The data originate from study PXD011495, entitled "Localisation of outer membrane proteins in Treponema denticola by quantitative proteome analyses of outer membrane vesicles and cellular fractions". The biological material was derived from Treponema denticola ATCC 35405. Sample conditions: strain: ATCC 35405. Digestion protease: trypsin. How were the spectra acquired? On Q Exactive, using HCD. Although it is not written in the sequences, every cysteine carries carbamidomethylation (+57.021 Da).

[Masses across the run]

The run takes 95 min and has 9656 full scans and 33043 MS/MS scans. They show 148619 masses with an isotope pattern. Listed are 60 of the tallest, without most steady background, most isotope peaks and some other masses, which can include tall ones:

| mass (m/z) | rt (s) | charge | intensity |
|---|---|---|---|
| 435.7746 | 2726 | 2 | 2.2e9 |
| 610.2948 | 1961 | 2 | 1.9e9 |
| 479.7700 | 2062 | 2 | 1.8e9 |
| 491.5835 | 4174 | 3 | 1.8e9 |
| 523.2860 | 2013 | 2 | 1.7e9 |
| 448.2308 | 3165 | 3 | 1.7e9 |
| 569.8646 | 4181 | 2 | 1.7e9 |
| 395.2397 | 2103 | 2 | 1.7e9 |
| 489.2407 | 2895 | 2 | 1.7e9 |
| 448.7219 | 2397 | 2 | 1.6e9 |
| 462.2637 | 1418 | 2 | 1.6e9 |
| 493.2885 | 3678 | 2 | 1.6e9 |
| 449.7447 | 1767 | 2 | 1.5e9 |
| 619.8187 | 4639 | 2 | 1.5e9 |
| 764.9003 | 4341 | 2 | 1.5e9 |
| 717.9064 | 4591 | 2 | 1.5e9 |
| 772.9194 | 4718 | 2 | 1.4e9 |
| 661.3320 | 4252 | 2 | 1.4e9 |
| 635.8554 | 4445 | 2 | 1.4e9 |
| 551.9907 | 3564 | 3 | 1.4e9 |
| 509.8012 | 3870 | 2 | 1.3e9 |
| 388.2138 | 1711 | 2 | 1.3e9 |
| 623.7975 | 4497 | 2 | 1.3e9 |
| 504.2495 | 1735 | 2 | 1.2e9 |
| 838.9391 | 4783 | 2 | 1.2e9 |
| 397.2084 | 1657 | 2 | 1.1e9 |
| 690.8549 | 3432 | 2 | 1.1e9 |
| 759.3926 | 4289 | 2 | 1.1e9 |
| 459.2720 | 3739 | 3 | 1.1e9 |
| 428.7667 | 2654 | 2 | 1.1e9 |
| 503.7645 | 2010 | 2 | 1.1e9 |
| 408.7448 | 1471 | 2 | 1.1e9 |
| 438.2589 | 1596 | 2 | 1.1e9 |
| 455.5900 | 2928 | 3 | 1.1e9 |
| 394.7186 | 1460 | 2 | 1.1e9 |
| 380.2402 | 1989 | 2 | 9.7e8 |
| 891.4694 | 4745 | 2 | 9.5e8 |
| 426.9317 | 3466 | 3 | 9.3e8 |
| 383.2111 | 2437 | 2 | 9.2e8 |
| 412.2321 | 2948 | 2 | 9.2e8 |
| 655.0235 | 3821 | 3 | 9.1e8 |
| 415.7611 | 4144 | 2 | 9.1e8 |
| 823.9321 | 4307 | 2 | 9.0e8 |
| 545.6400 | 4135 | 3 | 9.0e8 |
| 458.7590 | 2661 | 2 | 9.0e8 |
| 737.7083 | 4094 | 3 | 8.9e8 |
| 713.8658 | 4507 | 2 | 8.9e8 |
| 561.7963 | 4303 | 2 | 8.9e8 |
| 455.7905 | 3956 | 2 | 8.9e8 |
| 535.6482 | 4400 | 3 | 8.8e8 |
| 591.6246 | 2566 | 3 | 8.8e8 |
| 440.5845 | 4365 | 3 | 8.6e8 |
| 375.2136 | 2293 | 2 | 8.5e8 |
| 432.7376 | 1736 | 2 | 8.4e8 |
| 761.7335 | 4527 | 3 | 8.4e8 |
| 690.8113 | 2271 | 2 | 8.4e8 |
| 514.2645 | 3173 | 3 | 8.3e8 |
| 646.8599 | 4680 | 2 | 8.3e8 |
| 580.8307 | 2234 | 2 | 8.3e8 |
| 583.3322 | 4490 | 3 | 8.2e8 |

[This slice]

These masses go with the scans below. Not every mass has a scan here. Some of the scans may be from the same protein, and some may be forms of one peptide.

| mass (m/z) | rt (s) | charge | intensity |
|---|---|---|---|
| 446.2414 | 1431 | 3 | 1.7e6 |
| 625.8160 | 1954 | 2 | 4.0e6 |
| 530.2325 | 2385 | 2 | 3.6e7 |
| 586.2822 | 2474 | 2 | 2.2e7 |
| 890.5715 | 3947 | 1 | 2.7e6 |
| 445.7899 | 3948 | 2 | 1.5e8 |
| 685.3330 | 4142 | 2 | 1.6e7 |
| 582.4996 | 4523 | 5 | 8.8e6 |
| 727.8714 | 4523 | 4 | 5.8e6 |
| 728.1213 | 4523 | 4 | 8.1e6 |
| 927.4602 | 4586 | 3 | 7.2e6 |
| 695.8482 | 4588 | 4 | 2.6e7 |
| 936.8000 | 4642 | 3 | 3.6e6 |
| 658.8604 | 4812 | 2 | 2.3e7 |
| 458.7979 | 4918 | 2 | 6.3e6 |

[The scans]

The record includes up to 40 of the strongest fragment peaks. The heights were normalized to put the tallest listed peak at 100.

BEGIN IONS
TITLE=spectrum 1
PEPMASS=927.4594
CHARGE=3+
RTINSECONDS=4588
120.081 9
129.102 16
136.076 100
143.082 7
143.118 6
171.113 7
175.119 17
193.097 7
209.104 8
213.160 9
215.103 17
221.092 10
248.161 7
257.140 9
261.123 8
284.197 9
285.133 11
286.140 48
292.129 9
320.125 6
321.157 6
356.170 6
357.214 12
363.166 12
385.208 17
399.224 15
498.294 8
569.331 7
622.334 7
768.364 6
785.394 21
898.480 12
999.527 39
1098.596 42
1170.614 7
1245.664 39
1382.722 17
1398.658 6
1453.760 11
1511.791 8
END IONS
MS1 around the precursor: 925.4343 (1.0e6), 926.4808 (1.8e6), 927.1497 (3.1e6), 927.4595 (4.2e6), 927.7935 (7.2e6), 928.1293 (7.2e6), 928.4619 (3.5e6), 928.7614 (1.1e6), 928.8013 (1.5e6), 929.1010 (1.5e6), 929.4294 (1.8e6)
Fragment assignments: [(175.119, "y1"), (622.334, "y5"), (785.394, "y6"), (898.480, "y7"), (999.527, "y8"), (1098.596, "y9"), (1245.664, "y10"), (1382.722, "y11"), (1453.760, "y12"), (143.082, "b2"), (363.166, "b4"), (1398.658, "b14"), (768.364, "b15^2"), (321.157, "y2-NH3"), (143.118, "int AV-CO"), (171.113, "int AV"), (193.097, "int YG-CO"), (209.104, "int AH"), (221.092, "int YG"), (257.140, "int HF-CO"), (285.133, "int HF"), (292.129, "int AYG"), (356.170, "int AHF"), (357.214, "int AATL"), (120.081, "Imm-F"), (136.076, "Imm-Y")]
Call: AAYGYSDKDAATLAHFVTIYNAVYR
Assignment confidence: 90%
Source protein: Antigen, putative (TDE_2699, Q73J77)

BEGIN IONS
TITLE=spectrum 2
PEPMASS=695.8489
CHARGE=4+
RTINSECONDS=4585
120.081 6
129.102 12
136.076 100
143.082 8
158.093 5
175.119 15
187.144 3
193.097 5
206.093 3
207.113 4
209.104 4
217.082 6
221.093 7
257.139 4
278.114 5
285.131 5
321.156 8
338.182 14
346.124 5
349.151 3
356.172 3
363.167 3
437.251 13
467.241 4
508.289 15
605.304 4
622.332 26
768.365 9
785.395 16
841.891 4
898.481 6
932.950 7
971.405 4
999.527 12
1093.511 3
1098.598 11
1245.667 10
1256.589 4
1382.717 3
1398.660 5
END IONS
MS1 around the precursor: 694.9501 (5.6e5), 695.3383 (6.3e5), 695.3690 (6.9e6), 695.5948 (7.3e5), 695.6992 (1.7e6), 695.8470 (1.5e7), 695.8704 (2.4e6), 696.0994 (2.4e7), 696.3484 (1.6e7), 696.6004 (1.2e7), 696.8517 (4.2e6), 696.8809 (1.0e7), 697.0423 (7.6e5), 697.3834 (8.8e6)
The same neutral mass as scan 1, at another charge and at about the same time. Shared peaks include that scan's y1, y5, y6, y7, y8, y9, y10 and y11.
Fragment assignments: [(175.119, "y1"), (338.182, "y2"), (437.251, "y3"), (508.289, "y4"), (622.332, "y5"), (785.395, "y6"), (898.481, "y7"), (999.527, "y8"), (1098.598, "y9"), (1245.667, "y10"), (1382.717, "y11"), (143.082, "b2"), (363.167, "b4"), (971.405, "b9"), (1398.660, "b14"), (768.365, "b15^2"), (841.891, "b16^2"), (158.093, "y1-NH3"), (321.156, "y2-NH3"), (605.304, "y5-NH3"), (932.950, "b18-H2O^2"), (193.097, "int YG-CO"), (209.104, "int AH"), (221.093, "int YG"), (278.114, "int YN"), (349.151, "int YNA"), (356.172, "int AHF"), (120.081, "Imm-F"), (136.076, "Imm-Y")]
Call: AAYGYSDKDAATLAHFVTIYNAVYR
Assignment confidence: 99%
Source protein: Antigen, putative (TDE_2699, Q73J77)

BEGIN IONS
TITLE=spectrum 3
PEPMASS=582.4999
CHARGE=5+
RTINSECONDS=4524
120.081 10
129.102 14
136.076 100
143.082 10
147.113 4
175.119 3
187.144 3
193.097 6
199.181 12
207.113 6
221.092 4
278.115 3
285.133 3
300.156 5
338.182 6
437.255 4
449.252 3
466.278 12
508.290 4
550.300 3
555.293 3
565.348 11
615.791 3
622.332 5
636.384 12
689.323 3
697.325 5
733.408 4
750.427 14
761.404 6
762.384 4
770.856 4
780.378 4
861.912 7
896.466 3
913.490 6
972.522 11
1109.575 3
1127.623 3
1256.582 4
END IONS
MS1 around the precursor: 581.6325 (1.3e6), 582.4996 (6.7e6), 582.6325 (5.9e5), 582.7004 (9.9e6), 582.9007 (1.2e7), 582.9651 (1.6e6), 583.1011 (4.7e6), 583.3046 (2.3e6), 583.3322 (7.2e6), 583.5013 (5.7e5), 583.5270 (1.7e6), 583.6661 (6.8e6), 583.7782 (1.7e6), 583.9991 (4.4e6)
Relative to scan 2, this peptide measures about 128.10 Da heavier. Recurring here: scan 2's b2. Shifted by that mass: scan 2's y2 to 466.278 (y3 here), y3 to 565.348 (y4 here), y4 to 636.384 (y5 here), y5 to 750.427 (y6 here), y6 to 913.490 (y7 here).
Fragment assignments: [(147.113, "y1"), (466.278, "y3"), (565.348, "y4"), (636.384, "y5"), (750.427, "y6"), (913.490, "y7"), (1127.623, "y9"), (143.082, "b2"), (129.102, "y1-H2O"), (449.252, "y3-NH3"), (896.466, "y7-NH3"), (193.097, "int YG-CO"), (221.092, "int YG"), (278.115, "int YN"), (285.133, "int HF"), (120.081, "Imm-F"), (136.076, "Imm-Y")]
Call: AAYGYSDKDAATLAHFVTIYNAVYRK
Assignment confidence: 90%
Source protein: Antigen, putative (TDE_2699, Q73J77)

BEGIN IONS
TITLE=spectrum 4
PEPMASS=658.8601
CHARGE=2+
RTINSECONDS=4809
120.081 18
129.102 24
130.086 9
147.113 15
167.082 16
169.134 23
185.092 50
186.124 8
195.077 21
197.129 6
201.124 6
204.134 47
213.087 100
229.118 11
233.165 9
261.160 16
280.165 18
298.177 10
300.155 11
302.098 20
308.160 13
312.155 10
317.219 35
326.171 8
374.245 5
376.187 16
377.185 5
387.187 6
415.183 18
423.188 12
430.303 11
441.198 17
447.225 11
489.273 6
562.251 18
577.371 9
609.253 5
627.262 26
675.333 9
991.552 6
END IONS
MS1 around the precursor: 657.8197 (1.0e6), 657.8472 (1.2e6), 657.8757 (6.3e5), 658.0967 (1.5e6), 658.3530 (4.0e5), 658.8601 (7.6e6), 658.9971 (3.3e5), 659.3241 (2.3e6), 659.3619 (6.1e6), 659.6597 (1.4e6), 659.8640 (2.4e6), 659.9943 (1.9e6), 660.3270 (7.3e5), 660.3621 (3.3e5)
Fragment assignments: [(147.113, "y1"), (204.134, "y2"), (317.219, "y3"), (430.303, "y4"), (577.371, "y5"), (991.552, "y9"), (213.087, "b2"), (326.171, "b3"), (441.198, "b4"), (627.262, "b6"), (129.102, "y1-H2O"), (130.086, "y1-NH3"), (186.124, "y2-H2O"), (195.077, "b2-H2O"), (308.160, "b3-H2O"), (423.188, "b4-H2O"), (609.253, "b6-H2O"), (185.092, "a2"), (298.177, "a3"), (201.124, "int LD-CO"), (229.118, "int LD"), (233.165, "int IF-CO"), (261.160, "int IF"), (300.155, "int LDA"), (302.098, "int DAD"), (374.245, "int IFI"), (376.187, "int DIF"), (415.183, "int LDAD"), (447.225, "int ADIF"), (489.273, "int DIFI"), (120.081, "Imm-F")]
Call: (+26.02)-EGLDADIFIIGK
Assignment confidence: 80%
Source protein: Antigen, putative (TDE_2699, Q73J77), if the peptide is right

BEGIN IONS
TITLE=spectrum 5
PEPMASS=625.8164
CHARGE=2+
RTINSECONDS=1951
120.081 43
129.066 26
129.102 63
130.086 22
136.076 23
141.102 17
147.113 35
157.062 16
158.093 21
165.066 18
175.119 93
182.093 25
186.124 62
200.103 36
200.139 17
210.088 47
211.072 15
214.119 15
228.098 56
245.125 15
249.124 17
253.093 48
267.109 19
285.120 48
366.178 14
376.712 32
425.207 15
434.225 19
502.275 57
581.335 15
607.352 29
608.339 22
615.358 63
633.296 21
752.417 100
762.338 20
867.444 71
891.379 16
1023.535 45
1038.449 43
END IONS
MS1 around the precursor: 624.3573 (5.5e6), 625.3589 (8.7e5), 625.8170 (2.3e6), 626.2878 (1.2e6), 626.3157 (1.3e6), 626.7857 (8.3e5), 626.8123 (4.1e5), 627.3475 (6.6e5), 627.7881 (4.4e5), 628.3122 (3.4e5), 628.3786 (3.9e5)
Fragment assignments: [(175.119, "y1"), (502.275, "y4"), (615.358, "y5"), (752.417, "y6"), (376.712, "y6^2"), (867.444, "y7"), (434.225, "y7^2"), (1023.535, "y9"), (157.062, "b1"), (228.098, "b2"), (285.120, "b3"), (158.093, "y1-NH3"), (210.088, "b2-H2O"), (211.072, "b2-NH3"), (267.109, "b3-H2O"), (366.178, "b4-H2O"), (129.066, "a1"), (200.103, "a2"), (186.124, "int NV-CO"), (214.119, "int NV"), (253.093, "int DH")]
Call: (+42.01)-NAGVDHINNVR
Assignment confidence: 80%
Source protein: Antigen, putative (TDE_2699, Q73J77), if the peptide is right

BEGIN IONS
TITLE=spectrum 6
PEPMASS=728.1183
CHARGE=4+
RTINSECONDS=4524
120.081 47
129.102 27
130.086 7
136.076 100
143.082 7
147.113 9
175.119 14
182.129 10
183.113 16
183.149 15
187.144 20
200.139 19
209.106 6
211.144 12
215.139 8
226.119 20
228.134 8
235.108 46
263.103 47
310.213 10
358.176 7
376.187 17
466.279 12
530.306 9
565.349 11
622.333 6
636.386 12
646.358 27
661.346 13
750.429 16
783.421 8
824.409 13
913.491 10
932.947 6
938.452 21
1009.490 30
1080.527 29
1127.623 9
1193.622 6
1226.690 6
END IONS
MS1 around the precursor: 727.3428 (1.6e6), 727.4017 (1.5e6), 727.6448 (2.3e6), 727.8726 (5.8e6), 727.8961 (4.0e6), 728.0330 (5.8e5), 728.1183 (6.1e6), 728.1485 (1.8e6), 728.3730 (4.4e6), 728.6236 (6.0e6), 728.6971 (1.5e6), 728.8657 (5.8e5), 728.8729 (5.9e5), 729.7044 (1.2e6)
Fragment assignments: [(147.113, "y1"), (466.279, "y3"), (565.349, "y4"), (636.386, "y5"), (750.429, "y6"), (913.491, "y7"), (1127.623, "y9"), (1226.690, "y10"), (143.082, "b2"), (129.102, "y1-H2O"), (130.086, "y1-NH3"), (932.947, "b18-H2O^2"), (120.081, "Imm-F"), (136.076, "Imm-Y")]
Call: AAYGYSDKDAATLAHFVTIYNAVYRK selected as M+1
Assignment confidence: 90%
Source protein: Antigen, putative (TDE_2699, Q73J77)

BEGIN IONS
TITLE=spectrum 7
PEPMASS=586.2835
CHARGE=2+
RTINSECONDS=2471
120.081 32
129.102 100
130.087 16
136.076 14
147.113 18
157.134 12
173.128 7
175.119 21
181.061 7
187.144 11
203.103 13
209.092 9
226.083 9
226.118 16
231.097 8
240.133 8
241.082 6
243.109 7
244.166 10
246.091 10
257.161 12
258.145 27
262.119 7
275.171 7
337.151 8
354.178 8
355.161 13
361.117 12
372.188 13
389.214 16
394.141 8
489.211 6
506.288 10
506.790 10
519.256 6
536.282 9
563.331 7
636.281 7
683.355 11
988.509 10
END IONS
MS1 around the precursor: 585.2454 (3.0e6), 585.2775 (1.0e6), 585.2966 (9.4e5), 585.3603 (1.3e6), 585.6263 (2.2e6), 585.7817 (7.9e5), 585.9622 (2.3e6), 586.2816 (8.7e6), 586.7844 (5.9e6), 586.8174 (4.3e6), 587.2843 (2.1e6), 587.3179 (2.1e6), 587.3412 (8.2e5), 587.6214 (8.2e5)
Fragment assignments: [(147.113, "y1"), (275.171, "y2"), (389.214, "y3"), (536.282, "y4"), (683.355, "y5"), (489.211, "b4"), (636.281, "b5"), (129.102, "y1-H2O"), (130.087, "y1-NH3"), (257.161, "y2-H2O"), (258.145, "y2-NH3"), (372.188, "y3-NH3"), (519.256, "y4-NH3"), (226.118, "b2-NH3"), (361.117, "int NMD"), (394.141, "int MDF"), (120.081, "Imm-F")]
Call: KNMDFFNQK
Assignment confidence: 99%
Source protein: Antigen, putative (TDE_2699, Q73J77)

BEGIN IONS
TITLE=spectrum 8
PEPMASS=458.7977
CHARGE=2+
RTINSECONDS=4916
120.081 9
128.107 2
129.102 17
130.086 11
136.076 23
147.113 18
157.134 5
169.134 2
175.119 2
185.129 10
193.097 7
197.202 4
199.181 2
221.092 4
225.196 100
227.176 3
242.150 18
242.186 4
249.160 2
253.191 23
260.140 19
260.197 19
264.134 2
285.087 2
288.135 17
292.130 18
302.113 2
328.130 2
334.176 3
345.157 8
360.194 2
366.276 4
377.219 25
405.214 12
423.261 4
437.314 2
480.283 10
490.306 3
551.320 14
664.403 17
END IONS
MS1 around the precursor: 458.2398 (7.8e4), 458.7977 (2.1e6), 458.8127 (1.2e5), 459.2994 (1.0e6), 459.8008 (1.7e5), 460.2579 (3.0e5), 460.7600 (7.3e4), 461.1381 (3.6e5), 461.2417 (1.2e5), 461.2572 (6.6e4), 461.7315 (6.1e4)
Fragment assignments: [(147.113, "y1"), (260.197, "y2"), (423.261, "y3"), (480.283, "y4"), (551.320, "y5"), (664.403, "y6"), (253.191, "b2"), (366.276, "b3"), (437.314, "b4"), (129.102, "y1-H2O"), (130.086, "y1-NH3"), (242.186, "y2-H2O"), (225.196, "a2"), (157.134, "int IA-CO"), (185.129, "int IA"), (193.097, "int GY-CO"), (199.181, "int II-CO"), (221.092, "int GY"), (227.176, "int II"), (242.150, "int IAG"), (292.130, "int AGY"), (334.176, "int GYL"), (405.214, "int IAGY"), (136.076, "Imm-Y")]
Call: (+26.02)-LIIAGYLK
Assignment confidence: 85%
Source protein: Antigen, putative (TDE_2699, Q73J77)

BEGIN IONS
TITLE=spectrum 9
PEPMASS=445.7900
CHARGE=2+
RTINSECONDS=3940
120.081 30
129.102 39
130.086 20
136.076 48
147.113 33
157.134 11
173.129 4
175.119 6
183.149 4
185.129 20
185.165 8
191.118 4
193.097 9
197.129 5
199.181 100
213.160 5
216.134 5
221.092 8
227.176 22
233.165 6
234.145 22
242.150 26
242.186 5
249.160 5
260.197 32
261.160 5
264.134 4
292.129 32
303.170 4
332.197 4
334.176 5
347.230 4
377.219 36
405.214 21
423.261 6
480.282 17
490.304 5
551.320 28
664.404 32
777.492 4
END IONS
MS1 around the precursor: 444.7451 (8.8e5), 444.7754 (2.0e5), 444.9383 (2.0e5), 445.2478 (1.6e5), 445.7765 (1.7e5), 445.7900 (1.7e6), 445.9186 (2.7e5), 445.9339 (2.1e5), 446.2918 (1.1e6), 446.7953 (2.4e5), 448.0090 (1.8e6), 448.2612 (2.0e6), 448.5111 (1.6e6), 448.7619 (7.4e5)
Compared with scan 8, this peptide measures about 26.02 Da lighter. Recurring here: scan 8's y1, y2, y3, y4, y5 and y6. Moved by the same mass: that scan's b2 to 227.176.
Fragment assignments: [(147.113, "y1"), (260.197, "y2"), (423.261, "y3"), (480.282, "y4"), (551.320, "y5"), (664.404, "y6"), (777.492, "y7"), (227.176, "b2"), (129.102, "y1-H2O"), (130.086, "y1-NH3"), (242.186, "y2-H2O"), (199.181, "a2"), (157.134, "int IA-CO"), (185.129, "int IA"), (193.097, "int GY-CO"), (221.092, "int GY"), (242.150, "int IAG"), (292.129, "int AGY"), (334.176, "int GYL"), (405.214, "int IAGY"), (136.076, "Imm-Y")]
Call: LIIAGYLK
Assignment confidence: 99%
Source protein: Antigen, putative (TDE_2699, Q73J77)

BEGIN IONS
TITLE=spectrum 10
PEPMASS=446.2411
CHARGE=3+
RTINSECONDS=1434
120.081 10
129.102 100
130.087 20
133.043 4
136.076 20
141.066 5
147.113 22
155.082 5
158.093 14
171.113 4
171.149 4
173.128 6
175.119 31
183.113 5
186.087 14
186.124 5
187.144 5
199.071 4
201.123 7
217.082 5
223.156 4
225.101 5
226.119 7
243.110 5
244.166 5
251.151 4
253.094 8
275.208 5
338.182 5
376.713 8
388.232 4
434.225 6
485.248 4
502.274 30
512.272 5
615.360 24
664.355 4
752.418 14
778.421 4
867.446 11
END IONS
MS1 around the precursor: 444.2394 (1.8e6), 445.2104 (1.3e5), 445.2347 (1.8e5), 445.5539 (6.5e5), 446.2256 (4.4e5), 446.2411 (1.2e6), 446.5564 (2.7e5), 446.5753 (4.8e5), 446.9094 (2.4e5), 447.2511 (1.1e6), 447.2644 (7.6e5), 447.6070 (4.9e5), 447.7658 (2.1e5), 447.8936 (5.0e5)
Fragment assignments: [(175.119, "y1"), (388.232, "y3"), (502.274, "y4"), (615.360, "y5"), (752.418, "y6"), (376.713, "y6^2"), (867.446, "y7"), (434.225, "y7^2"), (512.272, "y9^2"), (158.093, "y1-NH3"), (485.248, "y4-NH3"), (226.119, "b2-NH3"), (243.110, "int NAG")]
Call: KNAGVDHINNVR
Assignment confidence: 99%
Source protein: Antigen, putative (TDE_2699, Q73J77)

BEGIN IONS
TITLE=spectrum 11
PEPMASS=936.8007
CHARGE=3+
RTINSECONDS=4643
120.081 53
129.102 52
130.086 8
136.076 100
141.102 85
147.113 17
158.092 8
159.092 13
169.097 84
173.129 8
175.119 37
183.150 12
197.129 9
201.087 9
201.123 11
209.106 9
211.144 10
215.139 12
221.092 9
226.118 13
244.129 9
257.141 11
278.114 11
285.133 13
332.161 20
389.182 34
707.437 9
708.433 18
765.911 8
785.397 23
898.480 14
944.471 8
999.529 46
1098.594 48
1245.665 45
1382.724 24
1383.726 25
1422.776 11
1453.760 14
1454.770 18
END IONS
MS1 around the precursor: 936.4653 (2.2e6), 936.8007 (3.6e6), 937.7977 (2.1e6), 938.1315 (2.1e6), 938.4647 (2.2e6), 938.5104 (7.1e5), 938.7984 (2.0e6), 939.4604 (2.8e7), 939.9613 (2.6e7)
Fragment assignments: -
Call: none found

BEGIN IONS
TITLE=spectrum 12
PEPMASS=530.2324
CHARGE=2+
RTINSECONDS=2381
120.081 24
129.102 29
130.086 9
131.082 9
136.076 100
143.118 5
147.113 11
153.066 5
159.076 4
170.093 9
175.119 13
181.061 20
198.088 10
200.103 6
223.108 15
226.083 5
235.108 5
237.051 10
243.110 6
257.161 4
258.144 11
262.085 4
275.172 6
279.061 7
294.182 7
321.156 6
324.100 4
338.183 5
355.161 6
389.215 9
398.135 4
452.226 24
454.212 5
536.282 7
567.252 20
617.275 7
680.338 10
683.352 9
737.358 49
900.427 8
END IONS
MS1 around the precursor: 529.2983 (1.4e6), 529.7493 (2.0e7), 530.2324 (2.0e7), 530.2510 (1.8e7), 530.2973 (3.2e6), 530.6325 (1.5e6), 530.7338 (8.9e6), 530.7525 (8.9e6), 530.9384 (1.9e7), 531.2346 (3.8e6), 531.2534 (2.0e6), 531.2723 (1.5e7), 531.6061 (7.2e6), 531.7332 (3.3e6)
Compared with scan 7, the neutral mass is about 112.10 Da lighter. Recurring here: that scan's y1, y2, y3, y4 and y5.
Fragment assignments: [(147.113, "y1"), (275.172, "y2"), (389.215, "y3"), (536.282, "y4"), (683.352, "y5"), (262.085, "b2"), (129.102, "y1-H2O"), (130.086, "y1-NH3"), (257.161, "y2-H2O"), (258.144, "y2-NH3"), (198.088, "b2-CH4SO"), (120.081, "Imm-F")]
Call: NM(+15.99)DFFNQK
Assignment confidence: 99%
Source protein: Antigen, putative (TDE_2699, Q73J77)
Probable second peptide in the scan: ASYGIDNYR, charge 2, m/z 529.75; its peaks: b2 159.076, y1 175.119, y2 338.183, y3 452.226, y4 567.252, y5 680.338, y6 737.358, y7 900.427

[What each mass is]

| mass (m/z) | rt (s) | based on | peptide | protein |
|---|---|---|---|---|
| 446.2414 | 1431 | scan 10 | KNAGVDHINNVR | Antigen, putative (Q73J77) |
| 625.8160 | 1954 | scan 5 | (+42.01)-NAGVDHINNVR (uncertain) | Antigen, putative (Q73J77), if the peptide is right |
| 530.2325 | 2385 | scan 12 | NM(+15.99)DFFNQK | Antigen, putative (Q73J77) |
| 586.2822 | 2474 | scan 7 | KNMDFFNQK | Antigen, putative (Q73J77) |
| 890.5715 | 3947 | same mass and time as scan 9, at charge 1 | LIIAGYLK | Antigen, putative (Q73J77) |
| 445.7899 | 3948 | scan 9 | LIIAGYLK | Antigen, putative (Q73J77) |
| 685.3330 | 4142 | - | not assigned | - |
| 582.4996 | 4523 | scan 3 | AAYGYSDKDAATLAHFVTIYNAVYRK | Antigen, putative (Q73J77) |
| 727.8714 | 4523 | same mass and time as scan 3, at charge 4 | AAYGYSDKDAATLAHFVTIYNAVYRK | Antigen, putative (Q73J77) |
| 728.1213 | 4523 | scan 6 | AAYGYSDKDAATLAHFVTIYNAVYRK selected as M+1 | Antigen, putative (Q73J77) |
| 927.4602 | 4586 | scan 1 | AAYGYSDKDAATLAHFVTIYNAVYR | Antigen, putative (Q73J77) |
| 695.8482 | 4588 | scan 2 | AAYGYSDKDAATLAHFVTIYNAVYR | Antigen, putative (Q73J77) |
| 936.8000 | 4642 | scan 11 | not assigned | - |
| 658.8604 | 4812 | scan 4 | (+26.02)-EGLDADIFIIGK (uncertain) | Antigen, putative (Q73J77), if the peptide is right |
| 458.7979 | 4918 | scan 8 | (+26.02)-LIIAGYLK | Antigen, putative (Q73J77) |

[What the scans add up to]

- Scans 1, 2, 3, 6, 7, 8, 9, 10 and 12: 6 peptides of Antigen, putative (TDE_2699, Q73J77). These scans cover residues 99-152 of its 555 residues. Scans 4 and 5 may belong here too.